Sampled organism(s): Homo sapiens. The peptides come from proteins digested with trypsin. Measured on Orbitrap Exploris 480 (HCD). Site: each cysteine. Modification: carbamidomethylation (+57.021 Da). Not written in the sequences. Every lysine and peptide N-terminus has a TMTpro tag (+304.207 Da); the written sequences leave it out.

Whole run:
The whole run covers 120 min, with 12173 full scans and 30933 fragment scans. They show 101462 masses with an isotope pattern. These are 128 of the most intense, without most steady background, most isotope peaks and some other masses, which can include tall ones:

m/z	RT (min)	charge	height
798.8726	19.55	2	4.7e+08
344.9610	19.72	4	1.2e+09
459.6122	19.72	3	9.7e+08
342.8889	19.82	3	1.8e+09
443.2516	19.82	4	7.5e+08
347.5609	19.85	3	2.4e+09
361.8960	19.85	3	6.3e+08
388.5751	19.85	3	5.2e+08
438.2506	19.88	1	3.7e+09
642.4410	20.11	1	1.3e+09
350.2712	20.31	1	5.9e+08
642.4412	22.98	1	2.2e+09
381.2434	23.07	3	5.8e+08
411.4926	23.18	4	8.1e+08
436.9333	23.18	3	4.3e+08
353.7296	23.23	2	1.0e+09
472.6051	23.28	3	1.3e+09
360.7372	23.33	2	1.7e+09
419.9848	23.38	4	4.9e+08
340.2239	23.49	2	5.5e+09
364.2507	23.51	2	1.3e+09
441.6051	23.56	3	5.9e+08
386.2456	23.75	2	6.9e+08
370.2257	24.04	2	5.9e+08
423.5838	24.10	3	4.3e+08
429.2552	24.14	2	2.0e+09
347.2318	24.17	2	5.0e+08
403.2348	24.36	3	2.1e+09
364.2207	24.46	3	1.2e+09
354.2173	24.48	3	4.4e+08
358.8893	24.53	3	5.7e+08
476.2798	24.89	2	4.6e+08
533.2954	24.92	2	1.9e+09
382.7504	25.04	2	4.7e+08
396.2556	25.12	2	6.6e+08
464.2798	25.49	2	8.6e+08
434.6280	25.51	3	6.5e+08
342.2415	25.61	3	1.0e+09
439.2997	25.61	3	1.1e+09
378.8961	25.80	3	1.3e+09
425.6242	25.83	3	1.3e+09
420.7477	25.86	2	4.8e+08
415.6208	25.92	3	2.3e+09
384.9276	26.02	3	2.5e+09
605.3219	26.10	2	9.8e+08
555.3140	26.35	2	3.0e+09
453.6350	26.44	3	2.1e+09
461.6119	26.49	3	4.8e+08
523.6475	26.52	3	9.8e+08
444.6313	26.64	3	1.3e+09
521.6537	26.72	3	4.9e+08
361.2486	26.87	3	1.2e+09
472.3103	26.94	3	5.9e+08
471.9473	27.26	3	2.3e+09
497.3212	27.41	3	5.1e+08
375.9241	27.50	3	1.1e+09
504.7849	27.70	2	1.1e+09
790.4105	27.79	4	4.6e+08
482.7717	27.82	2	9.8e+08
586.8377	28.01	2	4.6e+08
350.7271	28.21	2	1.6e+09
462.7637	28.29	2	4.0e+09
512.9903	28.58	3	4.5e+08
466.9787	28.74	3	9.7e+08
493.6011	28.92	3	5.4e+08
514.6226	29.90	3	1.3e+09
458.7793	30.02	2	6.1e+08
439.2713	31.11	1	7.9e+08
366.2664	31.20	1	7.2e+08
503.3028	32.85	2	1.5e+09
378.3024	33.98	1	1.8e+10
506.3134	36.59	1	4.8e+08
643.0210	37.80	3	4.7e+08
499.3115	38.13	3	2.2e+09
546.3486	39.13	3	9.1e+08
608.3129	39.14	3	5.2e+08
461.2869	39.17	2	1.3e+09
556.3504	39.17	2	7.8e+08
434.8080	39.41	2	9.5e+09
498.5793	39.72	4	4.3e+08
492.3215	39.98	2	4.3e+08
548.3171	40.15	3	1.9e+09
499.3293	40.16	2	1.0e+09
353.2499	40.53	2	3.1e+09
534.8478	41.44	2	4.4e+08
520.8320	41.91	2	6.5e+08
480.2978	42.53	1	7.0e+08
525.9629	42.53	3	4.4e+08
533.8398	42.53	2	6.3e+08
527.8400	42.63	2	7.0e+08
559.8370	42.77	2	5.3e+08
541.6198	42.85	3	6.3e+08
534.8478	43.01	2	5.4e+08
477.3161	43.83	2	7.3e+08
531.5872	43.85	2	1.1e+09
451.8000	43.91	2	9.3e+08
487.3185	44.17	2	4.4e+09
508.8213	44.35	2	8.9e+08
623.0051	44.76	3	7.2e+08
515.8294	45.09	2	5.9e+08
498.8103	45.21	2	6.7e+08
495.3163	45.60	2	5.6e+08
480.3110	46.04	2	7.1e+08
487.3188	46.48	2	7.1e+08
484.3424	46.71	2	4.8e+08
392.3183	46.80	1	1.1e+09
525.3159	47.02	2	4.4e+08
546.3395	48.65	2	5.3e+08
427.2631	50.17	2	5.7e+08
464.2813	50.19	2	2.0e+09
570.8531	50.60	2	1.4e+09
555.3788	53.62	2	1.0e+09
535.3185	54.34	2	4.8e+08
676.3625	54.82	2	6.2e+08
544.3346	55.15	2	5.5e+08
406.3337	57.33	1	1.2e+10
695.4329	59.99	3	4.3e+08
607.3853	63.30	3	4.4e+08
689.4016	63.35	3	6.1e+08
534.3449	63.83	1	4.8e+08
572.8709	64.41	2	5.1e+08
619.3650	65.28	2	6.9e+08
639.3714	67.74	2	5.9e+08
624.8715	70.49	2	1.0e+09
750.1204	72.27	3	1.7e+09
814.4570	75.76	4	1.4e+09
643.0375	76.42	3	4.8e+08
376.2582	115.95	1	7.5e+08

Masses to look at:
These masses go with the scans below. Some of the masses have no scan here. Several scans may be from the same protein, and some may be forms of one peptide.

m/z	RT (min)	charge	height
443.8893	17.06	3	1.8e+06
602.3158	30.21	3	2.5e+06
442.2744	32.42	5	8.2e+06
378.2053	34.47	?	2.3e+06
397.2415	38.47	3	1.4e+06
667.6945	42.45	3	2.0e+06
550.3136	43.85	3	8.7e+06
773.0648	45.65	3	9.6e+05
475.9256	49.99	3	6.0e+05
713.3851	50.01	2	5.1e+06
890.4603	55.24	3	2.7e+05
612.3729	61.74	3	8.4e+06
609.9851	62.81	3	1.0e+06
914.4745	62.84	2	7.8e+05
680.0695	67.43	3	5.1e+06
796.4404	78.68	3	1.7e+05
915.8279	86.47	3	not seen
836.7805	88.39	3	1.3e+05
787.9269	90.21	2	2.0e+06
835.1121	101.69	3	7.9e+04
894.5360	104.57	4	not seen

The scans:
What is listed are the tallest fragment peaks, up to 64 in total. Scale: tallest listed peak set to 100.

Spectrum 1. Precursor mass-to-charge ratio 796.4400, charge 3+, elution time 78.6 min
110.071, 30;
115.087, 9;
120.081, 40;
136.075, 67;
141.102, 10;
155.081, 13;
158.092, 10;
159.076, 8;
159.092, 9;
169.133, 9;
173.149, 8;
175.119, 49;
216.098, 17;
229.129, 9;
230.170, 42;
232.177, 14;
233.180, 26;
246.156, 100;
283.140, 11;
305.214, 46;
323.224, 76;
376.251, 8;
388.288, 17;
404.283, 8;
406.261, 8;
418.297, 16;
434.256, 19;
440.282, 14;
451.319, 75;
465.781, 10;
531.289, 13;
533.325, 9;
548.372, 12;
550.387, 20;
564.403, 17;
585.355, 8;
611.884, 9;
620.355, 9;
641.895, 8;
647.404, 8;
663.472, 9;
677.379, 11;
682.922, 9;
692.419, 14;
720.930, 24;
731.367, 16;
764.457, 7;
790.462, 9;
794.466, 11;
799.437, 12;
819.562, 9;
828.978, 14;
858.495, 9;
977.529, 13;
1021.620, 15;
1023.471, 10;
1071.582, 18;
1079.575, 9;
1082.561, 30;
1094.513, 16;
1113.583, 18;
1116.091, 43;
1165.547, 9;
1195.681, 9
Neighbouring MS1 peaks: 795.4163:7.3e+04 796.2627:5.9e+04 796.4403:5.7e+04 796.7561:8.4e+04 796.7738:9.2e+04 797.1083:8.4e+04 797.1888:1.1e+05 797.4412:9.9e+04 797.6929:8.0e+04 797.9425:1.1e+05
Fragment assignments: 246.156 = y(2); 136.075 = Imm-Y; 175.119 = y(1); 305.214 = tag ion; 434.256 = b(1); 1071.582 = b(15)++; 1094.513 = y(10); 731.367 = y(7); 828.978 = b(10)++; 977.529 = y(16)++; 531.289 = y(5); 677.379 = b(4); 1023.471 = y(9); 158.092 = y(1)-NH3; 790.462 = b(5); 682.922 = b(8)++; 229.129 = y(2)-NH3; 620.355 = b(3); 1165.547 = y(11); 533.325 = b(2); 611.884 = b(6)++; 647.404 = b(7)++; 406.261 = a(1); 764.457 = b(9)++
Best candidate: EVSGIKAAYEAELGDAR - 0.99
Protein: Prelamin-A/C (LMNA, P02545)

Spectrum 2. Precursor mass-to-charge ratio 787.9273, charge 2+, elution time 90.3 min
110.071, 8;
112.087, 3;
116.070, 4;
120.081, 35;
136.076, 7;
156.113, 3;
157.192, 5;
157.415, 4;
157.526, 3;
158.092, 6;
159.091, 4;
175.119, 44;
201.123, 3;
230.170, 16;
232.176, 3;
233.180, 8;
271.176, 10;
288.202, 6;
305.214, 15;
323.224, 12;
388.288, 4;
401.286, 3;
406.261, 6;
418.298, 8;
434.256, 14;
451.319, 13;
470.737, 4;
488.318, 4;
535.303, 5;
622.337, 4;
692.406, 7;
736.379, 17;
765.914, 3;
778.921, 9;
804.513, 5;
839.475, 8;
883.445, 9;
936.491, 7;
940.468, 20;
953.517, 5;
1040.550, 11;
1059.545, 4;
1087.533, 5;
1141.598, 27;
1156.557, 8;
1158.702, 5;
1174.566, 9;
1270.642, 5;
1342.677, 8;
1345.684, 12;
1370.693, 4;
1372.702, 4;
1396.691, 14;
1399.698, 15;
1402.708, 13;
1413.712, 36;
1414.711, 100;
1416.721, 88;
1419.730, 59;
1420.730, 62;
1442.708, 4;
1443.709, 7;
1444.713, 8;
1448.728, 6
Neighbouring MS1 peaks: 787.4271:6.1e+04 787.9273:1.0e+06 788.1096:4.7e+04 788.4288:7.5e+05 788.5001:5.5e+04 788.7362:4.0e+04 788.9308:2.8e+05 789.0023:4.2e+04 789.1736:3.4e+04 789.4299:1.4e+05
Fragment assignments: 175.119 = y(1); 120.081 = Imm-F; 1141.598 = y(10); 940.468 = b(6); 736.379 = b(4); 305.214 = tag ion; 434.256 = b(1); 1040.550 = y(9); 271.176 = y(2)-NH3; 883.445 = b(5); 778.921 = p-H2O++; 1174.566 = b(8); 839.475 = y(7); 1156.557 = b(8)-H2O; 936.491 = y(8)-NH3; 692.406 = y(6); 288.202 = y(2); 406.261 = a(1); 158.092 = y(1)-NH3; 953.517 = y(8); 535.303 = b(2); 1087.533 = b(7); 622.337 = b(3); 488.318 = y(4); 1059.545 = a(7); 112.087 = Imm-R-NH3; 401.286 = y(3)
Best candidate: ETSNFGFSLLR - 0.99
Protein: Protein Z-dependent protease inhibitor (SERPINA10, Q9UK55)

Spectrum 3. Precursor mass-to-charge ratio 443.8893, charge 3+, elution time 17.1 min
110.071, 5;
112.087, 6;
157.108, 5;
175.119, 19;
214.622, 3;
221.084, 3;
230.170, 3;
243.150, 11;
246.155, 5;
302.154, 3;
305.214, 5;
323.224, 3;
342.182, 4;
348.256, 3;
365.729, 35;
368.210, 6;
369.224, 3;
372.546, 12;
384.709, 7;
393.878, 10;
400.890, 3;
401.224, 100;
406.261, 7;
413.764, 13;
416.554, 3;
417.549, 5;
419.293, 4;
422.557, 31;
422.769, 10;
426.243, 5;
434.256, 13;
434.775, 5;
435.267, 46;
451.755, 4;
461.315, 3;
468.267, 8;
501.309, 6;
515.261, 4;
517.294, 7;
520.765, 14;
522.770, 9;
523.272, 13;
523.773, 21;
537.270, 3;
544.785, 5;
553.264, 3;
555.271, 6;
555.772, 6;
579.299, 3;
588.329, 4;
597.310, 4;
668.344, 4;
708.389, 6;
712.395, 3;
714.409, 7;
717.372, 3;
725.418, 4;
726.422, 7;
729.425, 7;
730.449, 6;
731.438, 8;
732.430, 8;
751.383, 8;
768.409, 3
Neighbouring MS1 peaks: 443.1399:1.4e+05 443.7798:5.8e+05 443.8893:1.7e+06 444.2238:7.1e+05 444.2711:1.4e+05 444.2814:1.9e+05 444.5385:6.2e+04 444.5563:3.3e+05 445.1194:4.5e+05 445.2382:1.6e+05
Fragment assignments: none made
Best candidate: not identified

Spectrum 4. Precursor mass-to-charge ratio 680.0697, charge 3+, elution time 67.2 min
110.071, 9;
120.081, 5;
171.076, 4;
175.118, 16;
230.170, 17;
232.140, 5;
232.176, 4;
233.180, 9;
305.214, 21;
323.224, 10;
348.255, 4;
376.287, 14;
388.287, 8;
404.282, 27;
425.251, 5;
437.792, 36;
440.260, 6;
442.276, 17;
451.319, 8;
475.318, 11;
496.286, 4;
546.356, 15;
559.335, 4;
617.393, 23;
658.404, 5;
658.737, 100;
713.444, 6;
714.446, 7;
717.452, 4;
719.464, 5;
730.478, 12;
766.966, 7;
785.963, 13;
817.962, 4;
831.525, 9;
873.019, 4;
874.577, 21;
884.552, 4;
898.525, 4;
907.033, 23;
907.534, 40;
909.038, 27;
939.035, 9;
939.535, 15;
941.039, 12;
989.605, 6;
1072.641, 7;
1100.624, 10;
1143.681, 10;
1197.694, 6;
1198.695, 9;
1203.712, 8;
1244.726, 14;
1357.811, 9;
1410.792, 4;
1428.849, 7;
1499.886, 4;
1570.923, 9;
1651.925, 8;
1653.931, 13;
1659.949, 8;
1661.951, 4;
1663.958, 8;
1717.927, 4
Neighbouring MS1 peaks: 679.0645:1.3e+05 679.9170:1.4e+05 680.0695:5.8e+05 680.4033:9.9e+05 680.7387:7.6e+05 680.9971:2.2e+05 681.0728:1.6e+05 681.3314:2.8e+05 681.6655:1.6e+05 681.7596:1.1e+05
Fragment assignments: 658.737 = p-CH4SO+++; 437.792 = y(5)++; 404.282 = b(1); 617.393 = b(4); 305.214 = tag ion; 874.577 = y(5); 442.276 = y(4); 175.118 = y(1); 546.356 = b(3); 1244.726 = y(9)-CH4SO; 376.287 = a(1); 785.963 = y(13)-CH4SO++; 730.478 = b(5); 475.318 = b(2); 1143.681 = y(8)-CH4SO; 1100.624 = b(9)-CH4SO; 1357.811 = y(10)-CH4SO; 831.525 = b(6); 1570.923 = y(13)-CH4SO; 1072.641 = y(7)-CH4SO; 1428.849 = y(11)-CH4SO; 989.605 = y(6); 232.140 = y(2); 425.251 = y(4)-NH3; 1499.886 = y(12)-CH4SO; 884.552 = b(7)-H2O; 817.962 = y(13)++
Best candidate: VAAALTAM[+15.9949]DKPLGR - 0.99
Protein: Thymidine phosphorylase (TYMP, P19971)

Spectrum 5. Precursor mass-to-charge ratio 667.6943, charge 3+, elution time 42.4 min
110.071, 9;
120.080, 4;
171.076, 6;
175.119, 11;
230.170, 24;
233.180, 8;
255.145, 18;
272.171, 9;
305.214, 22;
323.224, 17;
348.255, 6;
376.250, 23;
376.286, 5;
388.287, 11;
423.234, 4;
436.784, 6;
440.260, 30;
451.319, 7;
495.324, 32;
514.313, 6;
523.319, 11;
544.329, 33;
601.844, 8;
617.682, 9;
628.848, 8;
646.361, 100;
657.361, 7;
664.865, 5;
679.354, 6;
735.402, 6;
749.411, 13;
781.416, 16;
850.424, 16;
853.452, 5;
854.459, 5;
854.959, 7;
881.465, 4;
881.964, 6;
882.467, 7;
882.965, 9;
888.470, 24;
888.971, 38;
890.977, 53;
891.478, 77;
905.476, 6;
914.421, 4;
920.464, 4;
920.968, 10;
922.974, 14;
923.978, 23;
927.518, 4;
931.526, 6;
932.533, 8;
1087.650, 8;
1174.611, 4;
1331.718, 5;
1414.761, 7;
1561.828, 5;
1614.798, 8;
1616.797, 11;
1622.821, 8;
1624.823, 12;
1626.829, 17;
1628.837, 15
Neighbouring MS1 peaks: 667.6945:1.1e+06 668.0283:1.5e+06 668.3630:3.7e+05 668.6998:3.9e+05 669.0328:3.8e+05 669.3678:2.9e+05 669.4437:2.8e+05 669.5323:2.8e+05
Fragment assignments: 646.361 = p-CH4SO+++; 544.329 = y(7)++; 495.324 = a(2); 440.260 = y(4); 376.250 = b(1); 305.214 = tag ion; 255.145 = y(2)-NH3; 850.424 = b(5)-CH4SO; 781.416 = b(8)++; 523.319 = b(2); 175.119 = y(1); 272.171 = y(2); 601.844 = y(8)++; 1087.650 = y(7); 1414.761 = y(10)-CH4SO; 657.361 = y(9)-H2O++; 735.402 = b(4)-CH4SO; 436.784 = y(5)++; 348.255 = a(1); 905.476 = b(11)-NH3++; 1331.718 = y(9); 1561.828 = y(11)-CH4SO; 120.080 = Imm-F; 423.234 = y(4)-NH3; 914.421 = b(5)
Best candidate: AFM[+15.9949]EDNTKPAPR - 0.99
Protein: Olfactomedin-like protein 1 (OLFML1, Q6UWY5)

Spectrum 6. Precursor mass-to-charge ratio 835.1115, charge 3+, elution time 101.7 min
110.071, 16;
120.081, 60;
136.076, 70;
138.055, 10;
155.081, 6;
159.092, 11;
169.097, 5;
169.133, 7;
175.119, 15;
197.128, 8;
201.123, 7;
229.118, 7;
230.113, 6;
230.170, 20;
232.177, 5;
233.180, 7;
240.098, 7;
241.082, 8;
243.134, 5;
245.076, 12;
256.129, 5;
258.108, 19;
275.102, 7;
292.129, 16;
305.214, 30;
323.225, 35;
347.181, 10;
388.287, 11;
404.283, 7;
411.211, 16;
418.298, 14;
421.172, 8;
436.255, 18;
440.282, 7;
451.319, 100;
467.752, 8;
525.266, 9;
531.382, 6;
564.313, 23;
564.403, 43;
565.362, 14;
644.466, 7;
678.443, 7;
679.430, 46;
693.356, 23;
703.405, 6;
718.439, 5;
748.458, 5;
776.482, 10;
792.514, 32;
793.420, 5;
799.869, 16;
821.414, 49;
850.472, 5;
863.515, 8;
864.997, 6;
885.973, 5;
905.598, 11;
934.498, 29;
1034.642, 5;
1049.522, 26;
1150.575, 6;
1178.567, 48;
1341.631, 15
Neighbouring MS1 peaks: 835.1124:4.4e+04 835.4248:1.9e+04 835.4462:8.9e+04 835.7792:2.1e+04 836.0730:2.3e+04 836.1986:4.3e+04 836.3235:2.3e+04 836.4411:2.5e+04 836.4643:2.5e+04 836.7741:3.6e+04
Fragment assignments: 451.319 = y(1); 136.076 = Imm-Y; 821.414 = b(4); 1178.567 = b(7); 679.430 = y(3); 564.403 = y(2); 792.514 = y(4); 305.214 = tag ion; 934.498 = b(5); 1049.522 = b(6); 693.356 = b(3); 564.313 = b(2); 258.108 = internal-QQ[+0.9840]; 436.255 = b(1); 292.129 = internal-YQ; 1341.631 = b(8); 245.076 = internal-DE; 905.598 = y(5); 421.172 = internal-EYQ; 201.123 = internal-LD-CO; 229.118 = internal-LD; 230.113 = internal-QQ[+0.9840]-CO; 1150.575 = a(7); 793.420 = a(4); 1034.642 = y(6); 243.134 = internal-EL
Best candidate: MQQ[+0.9840]QLDEYQELLDIK - 0.98
Protein: Prelamin-A/C (LMNA, P02545)

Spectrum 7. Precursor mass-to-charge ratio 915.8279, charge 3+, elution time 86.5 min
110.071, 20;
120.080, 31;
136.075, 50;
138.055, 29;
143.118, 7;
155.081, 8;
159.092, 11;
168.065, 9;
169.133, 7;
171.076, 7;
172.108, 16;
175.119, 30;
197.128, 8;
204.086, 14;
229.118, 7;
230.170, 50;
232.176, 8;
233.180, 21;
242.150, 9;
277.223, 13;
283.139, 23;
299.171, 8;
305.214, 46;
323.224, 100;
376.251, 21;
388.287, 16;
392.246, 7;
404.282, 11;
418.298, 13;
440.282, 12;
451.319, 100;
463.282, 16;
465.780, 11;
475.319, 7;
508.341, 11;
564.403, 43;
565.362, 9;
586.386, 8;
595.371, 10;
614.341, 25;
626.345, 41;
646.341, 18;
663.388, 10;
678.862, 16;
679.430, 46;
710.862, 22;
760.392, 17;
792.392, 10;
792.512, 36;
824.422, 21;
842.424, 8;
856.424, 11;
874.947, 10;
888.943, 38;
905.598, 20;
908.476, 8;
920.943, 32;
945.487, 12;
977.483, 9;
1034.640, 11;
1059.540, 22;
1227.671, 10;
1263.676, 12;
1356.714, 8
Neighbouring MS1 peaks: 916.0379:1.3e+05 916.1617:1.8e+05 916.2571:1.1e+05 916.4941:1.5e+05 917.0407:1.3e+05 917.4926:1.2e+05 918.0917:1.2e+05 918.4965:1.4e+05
Compared with scan 6, the neutral mass is about 242.15 Da heavier. The peaks in common include that scan's y(1), y(2), y(3), y(4), y(5) and y(6).
Fragment assignments: 451.319 = y(1); 136.075 = Imm-Y; 679.430 = y(3); 305.214 = tag ion; 564.403 = y(2); 792.512 = y(4); 920.943 = b(12)++; 710.862 = b(9)++; 376.251 = b(1); 905.598 = y(5); 646.341 = b(8)++; 856.424 = b(11)++; 1034.640 = y(6); 663.388 = y(8)++; 1227.671 = b(8)-CH4SO; 792.392 = b(10)++; 977.483 = b(13)++; 1356.714 = b(9)-CH4SO
Best candidate: ARM[+15.9949]QQQLDEYQELLDIK - 0.99
Protein: Prelamin-A/C (LMNA, P02545)

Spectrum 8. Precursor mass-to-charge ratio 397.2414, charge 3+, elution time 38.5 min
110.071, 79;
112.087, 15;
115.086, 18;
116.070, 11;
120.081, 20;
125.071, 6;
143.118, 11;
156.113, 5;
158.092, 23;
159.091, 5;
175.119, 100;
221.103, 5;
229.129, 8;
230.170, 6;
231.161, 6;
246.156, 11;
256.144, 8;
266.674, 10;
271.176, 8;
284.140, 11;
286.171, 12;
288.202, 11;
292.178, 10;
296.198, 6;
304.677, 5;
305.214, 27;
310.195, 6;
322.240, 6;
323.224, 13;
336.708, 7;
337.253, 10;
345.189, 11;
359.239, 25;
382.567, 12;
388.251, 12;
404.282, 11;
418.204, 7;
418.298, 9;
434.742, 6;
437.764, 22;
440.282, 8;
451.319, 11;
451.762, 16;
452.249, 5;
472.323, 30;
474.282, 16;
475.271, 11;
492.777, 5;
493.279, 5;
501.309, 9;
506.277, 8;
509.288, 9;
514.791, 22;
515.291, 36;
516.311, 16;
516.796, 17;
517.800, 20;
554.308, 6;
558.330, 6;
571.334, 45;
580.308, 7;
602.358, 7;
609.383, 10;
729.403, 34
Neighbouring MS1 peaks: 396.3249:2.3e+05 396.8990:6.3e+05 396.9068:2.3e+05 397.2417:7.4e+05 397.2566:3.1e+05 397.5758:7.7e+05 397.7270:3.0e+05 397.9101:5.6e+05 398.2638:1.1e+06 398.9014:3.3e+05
Fragment assignments: 175.119 = y(1); 571.334 = y(4); 729.403 = y(6); 305.214 = tag ion; 158.092 = y(1)-NH3; 474.282 = y(3); 451.762 = b(5)++; 112.087 = Imm-R-NH3; 286.171 = y(4)++; 288.202 = y(2); 501.309 = b(2)-NH3; 229.129 = y(3)-NH3++; 271.176 = y(2)-NH3; 602.358 = b(3)-NH3; 310.195 = b(3)++; 231.161 = b(1)++; 554.308 = y(4)-NH3; 159.091 = Imm-W
Best candidate: RGTPWLR - 0.95
Protein: Thymidine phosphorylase (TYMP, P19971)

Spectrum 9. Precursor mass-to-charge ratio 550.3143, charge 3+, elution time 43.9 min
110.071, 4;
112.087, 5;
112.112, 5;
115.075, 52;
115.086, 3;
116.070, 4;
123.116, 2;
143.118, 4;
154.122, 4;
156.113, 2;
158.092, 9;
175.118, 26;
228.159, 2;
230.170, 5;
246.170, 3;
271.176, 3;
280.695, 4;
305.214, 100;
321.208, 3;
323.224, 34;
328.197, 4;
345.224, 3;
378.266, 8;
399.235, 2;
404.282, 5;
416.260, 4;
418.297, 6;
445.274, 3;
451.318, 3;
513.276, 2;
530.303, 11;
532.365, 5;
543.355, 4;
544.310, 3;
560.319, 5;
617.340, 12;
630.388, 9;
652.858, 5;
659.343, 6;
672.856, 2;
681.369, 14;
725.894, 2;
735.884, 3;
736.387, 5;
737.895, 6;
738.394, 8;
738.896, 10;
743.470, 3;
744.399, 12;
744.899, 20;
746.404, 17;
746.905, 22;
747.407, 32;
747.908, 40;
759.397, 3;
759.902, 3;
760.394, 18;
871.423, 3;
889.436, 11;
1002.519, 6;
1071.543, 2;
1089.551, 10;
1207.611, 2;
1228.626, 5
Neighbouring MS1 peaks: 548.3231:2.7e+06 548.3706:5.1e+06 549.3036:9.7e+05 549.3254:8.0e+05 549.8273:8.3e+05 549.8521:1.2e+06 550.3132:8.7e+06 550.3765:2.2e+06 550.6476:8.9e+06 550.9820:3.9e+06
Fragment assignments: 305.214 = tag ion; 175.118 = y(1); 760.394 = y(7); 681.369 = b(10)++; 617.340 = b(8)++; 530.303 = y(5); 889.436 = y(8); 1089.551 = y(10); 158.092 = y(1)-NH3; 630.388 = b(3)-NH3; 1002.519 = y(9); 659.343 = y(6); 560.319 = b(7)++; 1228.626 = y(11)-NH3; 404.282 = b(1); 652.858 = b(9)++; 112.087 = Imm-R-NH3; 416.260 = y(4); 280.695 = b(2)++; 328.197 = y(3)-NH3; 543.355 = b(2)-NH3; 544.310 = p-H2O+++; 743.470 = b(4)-NH3; 871.423 = y(8)-H2O; 345.224 = y(3); 445.274 = b(5)++; 271.176 = y(2)-NH3; 672.856 = b(10)-NH3++; 399.235 = y(4)-NH3; 513.276 = y(5)-NH3; 1071.543 = y(10)-H2O
Best candidate: VRSLETENAGLR - 0.99
Protein: Prelamin-A/C (LMNA, P02545)

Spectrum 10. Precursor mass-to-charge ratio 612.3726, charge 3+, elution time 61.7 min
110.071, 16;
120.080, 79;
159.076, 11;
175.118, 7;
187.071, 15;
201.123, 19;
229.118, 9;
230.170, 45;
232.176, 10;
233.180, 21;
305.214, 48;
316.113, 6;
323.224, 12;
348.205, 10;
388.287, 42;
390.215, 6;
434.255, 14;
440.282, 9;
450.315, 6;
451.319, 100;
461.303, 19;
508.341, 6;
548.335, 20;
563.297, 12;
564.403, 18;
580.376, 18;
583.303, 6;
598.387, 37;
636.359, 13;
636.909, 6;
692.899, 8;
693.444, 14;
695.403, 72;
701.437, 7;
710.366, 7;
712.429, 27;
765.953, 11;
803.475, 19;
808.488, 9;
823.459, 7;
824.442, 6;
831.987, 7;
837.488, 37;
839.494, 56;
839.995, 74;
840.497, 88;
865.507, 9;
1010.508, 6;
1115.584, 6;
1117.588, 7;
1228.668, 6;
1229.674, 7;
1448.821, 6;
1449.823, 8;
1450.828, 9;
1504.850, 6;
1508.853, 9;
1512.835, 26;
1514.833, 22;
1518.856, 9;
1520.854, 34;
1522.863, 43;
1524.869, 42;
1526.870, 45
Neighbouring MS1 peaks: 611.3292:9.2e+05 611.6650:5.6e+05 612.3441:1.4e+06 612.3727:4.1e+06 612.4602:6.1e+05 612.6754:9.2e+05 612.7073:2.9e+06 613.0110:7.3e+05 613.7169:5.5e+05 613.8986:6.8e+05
Fragment assignments: 451.319 = y(1); 120.080 = Imm-F; 305.214 = tag ion; 564.403 = y(2); 693.444 = y(3); 434.255 = b(1); 636.359 = b(5)++; 563.297 = b(2); 692.899 = b(6)++; 701.437 = y(6)++; 710.366 = b(3); 636.909 = y(5)++
Best candidate: EEFKELK - 0.99
Protein: Prelamin-A/C (LMNA, P02545)

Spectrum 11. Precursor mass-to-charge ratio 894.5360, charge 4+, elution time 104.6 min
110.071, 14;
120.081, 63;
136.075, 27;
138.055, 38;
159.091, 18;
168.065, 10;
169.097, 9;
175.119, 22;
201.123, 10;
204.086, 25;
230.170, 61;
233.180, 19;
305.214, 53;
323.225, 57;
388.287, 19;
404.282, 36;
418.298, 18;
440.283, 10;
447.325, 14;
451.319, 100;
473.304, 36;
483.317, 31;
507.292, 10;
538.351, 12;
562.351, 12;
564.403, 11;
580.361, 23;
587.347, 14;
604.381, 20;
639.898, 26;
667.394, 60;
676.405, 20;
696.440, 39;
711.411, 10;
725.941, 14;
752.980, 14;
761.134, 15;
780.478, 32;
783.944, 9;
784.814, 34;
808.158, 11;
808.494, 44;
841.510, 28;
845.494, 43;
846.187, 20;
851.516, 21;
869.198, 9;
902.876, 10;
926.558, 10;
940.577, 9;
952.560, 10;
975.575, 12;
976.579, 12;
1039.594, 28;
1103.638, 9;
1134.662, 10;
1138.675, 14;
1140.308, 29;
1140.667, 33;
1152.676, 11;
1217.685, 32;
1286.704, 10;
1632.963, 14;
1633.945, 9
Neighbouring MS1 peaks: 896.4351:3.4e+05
Fragment assignments: 451.319 = y(1); 667.394 = y(3); 305.214 = tag ion; 808.494 = b(14)+++; 696.440 = b(7)++; 784.814 = b(13)+++; 1140.667 = y(16)-NH3++; 780.478 = y(4); 483.317 = b(3)++; 1039.594 = y(7); 639.898 = b(6)++; 580.361 = y(2); 851.516 = y(5); 846.187 = b(15)+++; 604.381 = b(5)++; 418.298 = b(1); 761.134 = b(12)+++; 752.980 = b(8)++; 562.351 = y(2)-H2O; 1152.676 = y(8); 1134.662 = y(8)-H2O; 201.123 = internal-LS; 952.560 = y(6); 926.558 = y(12)-H2O++
Best candidate: LKDLEALLNSKE[+14.0157]AALSTALSEK - 0.80; or another sequence or form - 0.20
Protein: Prelamin-A/C (LMNA, P02545), if the peptide is right

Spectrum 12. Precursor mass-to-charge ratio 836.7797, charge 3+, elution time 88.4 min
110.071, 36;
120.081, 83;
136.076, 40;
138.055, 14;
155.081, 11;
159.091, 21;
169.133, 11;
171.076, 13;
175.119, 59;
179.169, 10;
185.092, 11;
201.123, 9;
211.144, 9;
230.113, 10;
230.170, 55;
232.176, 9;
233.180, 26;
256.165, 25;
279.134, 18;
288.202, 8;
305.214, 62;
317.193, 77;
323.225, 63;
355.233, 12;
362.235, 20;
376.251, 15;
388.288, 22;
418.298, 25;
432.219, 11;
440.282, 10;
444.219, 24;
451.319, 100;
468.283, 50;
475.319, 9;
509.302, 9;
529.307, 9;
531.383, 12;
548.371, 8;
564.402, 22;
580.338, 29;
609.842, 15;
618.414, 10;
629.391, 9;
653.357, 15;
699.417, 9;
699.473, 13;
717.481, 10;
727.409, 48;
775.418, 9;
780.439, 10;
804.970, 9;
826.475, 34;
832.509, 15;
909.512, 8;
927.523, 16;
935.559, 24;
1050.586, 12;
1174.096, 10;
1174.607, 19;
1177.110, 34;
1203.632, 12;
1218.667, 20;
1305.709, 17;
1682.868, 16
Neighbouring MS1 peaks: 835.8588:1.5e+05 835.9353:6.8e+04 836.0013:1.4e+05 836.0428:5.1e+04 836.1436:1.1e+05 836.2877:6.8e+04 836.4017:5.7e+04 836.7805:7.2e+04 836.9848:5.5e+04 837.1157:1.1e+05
Fragment assignments: 120.081 = Imm-F; 317.193 = y(3); 305.214 = tag ion; 175.119 = y(1); 468.283 = y(6)++; 727.409 = b(4); 826.475 = b(5); 580.338 = b(3); 935.559 = y(6); 1218.667 = y(9); 362.235 = b(1); 1305.709 = y(10); 1682.868 = y(13); 927.523 = b(6); 653.357 = y(10)++; 609.842 = y(9)++; 1203.632 = b(8); 1050.586 = y(7); 432.219 = y(4); 509.302 = b(2); 699.417 = a(4); 909.512 = b(6)-H2O
Best candidate: GFAFVTFESPADAKDAAR - 0.99
Protein: RNA-binding motif protein, X chromosome (RBMX, P38159) (or a close relative)

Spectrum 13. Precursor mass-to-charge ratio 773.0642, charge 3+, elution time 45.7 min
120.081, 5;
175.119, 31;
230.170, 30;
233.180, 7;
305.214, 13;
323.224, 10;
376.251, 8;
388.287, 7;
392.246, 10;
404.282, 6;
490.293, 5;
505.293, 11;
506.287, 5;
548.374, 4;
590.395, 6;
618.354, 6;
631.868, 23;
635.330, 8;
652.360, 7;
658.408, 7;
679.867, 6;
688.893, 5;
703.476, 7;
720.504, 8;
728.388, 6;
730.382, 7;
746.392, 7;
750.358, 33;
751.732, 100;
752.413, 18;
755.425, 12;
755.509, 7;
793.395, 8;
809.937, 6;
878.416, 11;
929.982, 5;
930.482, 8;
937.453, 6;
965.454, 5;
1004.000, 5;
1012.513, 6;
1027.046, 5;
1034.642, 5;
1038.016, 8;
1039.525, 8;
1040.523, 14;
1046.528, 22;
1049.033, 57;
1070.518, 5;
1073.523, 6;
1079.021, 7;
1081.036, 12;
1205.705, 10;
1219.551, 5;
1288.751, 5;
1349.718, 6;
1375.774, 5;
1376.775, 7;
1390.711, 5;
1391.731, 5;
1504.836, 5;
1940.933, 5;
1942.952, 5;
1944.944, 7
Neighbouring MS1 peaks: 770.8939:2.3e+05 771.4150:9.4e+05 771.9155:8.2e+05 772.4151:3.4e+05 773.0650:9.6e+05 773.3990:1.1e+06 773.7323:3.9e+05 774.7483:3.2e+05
Fragment assignments: 751.732 = p-CH4SO+++; 750.358 = b(4); 175.119 = y(1); 305.214 = tag ion; 878.416 = b(5); 392.246 = b(1); 1205.705 = y(7); 635.330 = b(3); 720.504 = y(3); 703.476 = y(3)-NH3; 1376.775 = y(9)-CH4SO isotope; 590.395 = y(2)-NH3; 937.453 = a(6); 965.454 = b(6); 1034.642 = y(5); 506.287 = b(2); 1219.551 = b(9)-CH4SO; 1375.774 = y(9)-CH4SO
Best candidate: SNEDQSM[+15.9949]GNWQIKR - 0.99
Protein: Prelamin-A/C (LMNA, P02545)

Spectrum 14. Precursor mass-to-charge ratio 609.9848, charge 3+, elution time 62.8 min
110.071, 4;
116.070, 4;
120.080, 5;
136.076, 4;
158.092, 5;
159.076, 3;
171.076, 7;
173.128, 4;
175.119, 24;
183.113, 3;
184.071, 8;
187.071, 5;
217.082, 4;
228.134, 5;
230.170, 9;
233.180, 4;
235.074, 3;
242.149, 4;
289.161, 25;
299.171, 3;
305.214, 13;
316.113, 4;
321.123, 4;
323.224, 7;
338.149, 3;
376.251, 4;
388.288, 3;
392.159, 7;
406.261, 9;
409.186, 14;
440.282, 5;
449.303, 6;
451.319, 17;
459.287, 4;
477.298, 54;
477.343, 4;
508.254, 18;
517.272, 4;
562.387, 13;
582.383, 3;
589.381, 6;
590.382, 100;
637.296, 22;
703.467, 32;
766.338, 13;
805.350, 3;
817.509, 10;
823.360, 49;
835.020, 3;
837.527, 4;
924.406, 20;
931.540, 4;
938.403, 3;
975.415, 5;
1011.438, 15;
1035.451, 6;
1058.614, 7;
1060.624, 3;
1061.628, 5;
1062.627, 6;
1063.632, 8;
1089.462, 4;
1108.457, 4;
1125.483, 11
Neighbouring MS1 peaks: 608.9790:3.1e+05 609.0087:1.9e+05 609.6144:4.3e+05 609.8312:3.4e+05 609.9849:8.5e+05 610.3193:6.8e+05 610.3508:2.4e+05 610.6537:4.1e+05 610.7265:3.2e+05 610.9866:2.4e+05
Fragment assignments: 590.382 = b(3); 477.298 = b(2); 823.360 = y(7); 703.467 = b(4); 175.119 = y(1); 637.296 = y(5); 924.406 = y(8); 508.254 = y(4); 1011.438 = y(9); 409.186 = y(3); 562.387 = a(3); 766.338 = y(6); 305.214 = tag ion; 1125.483 = y(10); 817.509 = b(5); 406.261 = b(1); 392.159 = y(3)-NH3; 449.303 = a(2); 187.071 = internal-GE; 228.134 = internal-IN; 158.092 = y(1)-NH3; 459.287 = b(2)-H2O; 1108.457 = y(10)-NH3; 316.113 = internal-GEE; 321.123 = y(2)-NH3; 159.076 = internal-TG; 338.149 = y(2); 805.350 = y(7)-H2O; 235.074 = internal-AM[+31.9898]
Best candidate: TALINSTGEEVAM[+31.9898]R - 0.90
Protein: Prelamin-A/C (LMNA, P02545)

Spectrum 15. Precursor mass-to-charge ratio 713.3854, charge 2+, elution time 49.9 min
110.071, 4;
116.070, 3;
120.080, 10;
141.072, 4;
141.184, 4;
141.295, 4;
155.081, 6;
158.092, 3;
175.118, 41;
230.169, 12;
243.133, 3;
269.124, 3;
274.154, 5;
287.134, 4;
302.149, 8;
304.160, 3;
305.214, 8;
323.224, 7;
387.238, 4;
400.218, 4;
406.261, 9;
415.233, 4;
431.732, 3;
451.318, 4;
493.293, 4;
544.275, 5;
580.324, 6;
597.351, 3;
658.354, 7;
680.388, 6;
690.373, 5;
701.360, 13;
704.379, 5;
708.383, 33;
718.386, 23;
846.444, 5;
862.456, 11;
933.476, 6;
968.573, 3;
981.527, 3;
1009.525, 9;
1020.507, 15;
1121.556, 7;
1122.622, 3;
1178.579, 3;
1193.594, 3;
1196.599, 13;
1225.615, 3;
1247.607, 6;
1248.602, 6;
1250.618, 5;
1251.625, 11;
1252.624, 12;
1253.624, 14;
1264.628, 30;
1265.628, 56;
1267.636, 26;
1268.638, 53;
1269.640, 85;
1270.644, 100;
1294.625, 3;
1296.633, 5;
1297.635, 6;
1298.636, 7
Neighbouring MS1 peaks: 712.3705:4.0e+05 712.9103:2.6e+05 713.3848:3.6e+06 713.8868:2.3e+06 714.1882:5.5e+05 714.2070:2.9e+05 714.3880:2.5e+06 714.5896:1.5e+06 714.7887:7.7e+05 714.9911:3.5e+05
Fragment assignments: 175.118 = y(1); 708.383 = b(4); 718.386 = y(6); 1020.507 = y(9); 701.360 = y(6)-NH3; 862.456 = b(6); 120.080 = Imm-F; 406.261 = b(1); 1009.525 = b(7); 305.214 = tag ion; 302.149 = internal-PGF; 680.388 = a(4); 933.476 = y(8); 580.324 = b(3); 544.275 = internal-PGFLE; 690.373 = b(4)-H2O; 846.444 = y(7); 704.379 = p-H2O++; 493.293 = b(2); 287.134 = y(2)-NH3; 415.233 = internal-PGFL; 400.218 = y(3)-NH3; 158.092 = y(1)-NH3; 304.160 = y(2); 981.527 = a(7)
Best candidate: TSSQPGFLER - 0.99
Protein: Transmembrane protein 43 (TMEM43, Q9BTV4)

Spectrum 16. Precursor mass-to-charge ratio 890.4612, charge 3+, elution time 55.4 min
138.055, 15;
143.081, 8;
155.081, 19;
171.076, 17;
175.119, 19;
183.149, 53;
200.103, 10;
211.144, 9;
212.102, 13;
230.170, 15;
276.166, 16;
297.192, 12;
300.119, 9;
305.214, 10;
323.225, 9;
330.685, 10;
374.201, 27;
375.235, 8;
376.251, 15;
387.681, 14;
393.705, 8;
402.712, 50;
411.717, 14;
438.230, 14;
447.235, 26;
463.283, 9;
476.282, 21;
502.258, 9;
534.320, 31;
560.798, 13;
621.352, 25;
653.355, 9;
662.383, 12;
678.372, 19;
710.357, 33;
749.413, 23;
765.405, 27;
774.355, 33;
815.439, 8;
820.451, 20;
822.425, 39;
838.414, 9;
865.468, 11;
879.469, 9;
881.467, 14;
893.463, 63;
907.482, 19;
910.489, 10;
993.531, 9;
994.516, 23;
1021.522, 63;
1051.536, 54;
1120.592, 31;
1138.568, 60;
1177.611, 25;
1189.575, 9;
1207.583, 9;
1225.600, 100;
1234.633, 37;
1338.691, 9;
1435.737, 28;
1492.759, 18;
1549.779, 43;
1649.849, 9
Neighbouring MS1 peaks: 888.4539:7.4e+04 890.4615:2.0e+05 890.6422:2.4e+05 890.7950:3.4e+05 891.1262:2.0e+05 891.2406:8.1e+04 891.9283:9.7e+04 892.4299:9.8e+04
Fragment assignments: 1225.600 = y(13); 1021.522 = b(9); 893.463 = b(8); 1138.568 = y(12); 1051.536 = y(11); 183.149 = internal-PI-CO; 1549.779 = y(17); 822.425 = b(7); 1234.633 = b(12); 1120.592 = b(10); 534.320 = b(3); 1435.737 = y(15); 765.405 = b(6); 621.352 = b(4); 1177.611 = b(11); 994.516 = y(10); 749.413 = y(7); 476.282 = y(4); 820.451 = y(8); 175.119 = y(1); 678.372 = b(5); 907.482 = y(9); 155.081 = internal-GP; 1492.759 = y(16); 276.166 = y(2); 376.251 = b(1); 212.102 = internal-GGP; 662.383 = y(6); 865.468 = a(8); 305.214 = tag ion; 200.103 = internal-AQ; 463.283 = b(2); 993.531 = a(9); 1207.583 = y(13)-H2O; 211.144 = internal-PI; 1338.691 = y(14); 375.235 = y(3)
Best candidate: ASASGSGAQVGGPISSGSSASSVTVTR - 0.99
Protein: Prelamin-A/C (LMNA, P02545)

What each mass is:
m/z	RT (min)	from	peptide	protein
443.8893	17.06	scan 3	unlabelled	-
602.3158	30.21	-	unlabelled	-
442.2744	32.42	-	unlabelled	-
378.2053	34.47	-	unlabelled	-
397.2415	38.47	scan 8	RGTPWLR	TYMP
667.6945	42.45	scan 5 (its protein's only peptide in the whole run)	AFM[+15.9949]EDNTKPAPR	OLFML1 (rests on one peptide)
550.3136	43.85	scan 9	VRSLETENAGLR	LMNA
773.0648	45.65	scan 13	SNEDQSM[+15.9949]GNWQIKR	LMNA
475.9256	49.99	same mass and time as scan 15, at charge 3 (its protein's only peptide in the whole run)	TSSQPGFLER	TMEM43 (rests on one peptide)
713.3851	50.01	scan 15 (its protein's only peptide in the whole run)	TSSQPGFLER	TMEM43 (rests on one peptide)
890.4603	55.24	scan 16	ASASGSGAQVGGPISSGSSASSVTVTR	LMNA
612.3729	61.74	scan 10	EEFKELK	LMNA
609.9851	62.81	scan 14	TALINSTGEEVAM[+31.9898]R	LMNA
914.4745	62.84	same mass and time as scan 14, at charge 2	TALINSTGEEVAM[+31.9898]R	LMNA
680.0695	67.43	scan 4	VAAALTAM[+15.9949]DKPLGR	TYMP
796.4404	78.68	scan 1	EVSGIKAAYEAELGDAR	LMNA
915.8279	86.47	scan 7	ARM[+15.9949]QQQLDEYQELLDIK	LMNA
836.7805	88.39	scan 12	GFAFVTFESPADAKDAAR	RBMX (or a close relative)
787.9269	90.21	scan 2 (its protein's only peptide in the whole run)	ETSNFGFSLLR	SERPINA10 (rests on one peptide)
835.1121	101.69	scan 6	MQQ[+0.9840]QLDEYQELLDIK	LMNA
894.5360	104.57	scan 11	LKDLEALLNSKE[+14.0157]AALSTALSEK (uncertain)	LMNA, if the peptide is right

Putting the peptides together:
- Scans 1, 6, 7, 9, 10, 13, 14 and 16: 8 peptides of Prelamin-A/C (LMNA, P02545). These scans cover residues 49-60, 73-89, 111-117, 350-366, 458-471, 528-541 and 598-624 of its 664 residues. Scan 11 may belong here too.
- Scans 4 and 8: 2 peptides of Thymidine phosphorylase (TYMP, P19971). These scans cover residues 266-279 and 433-439 of its 482 residues.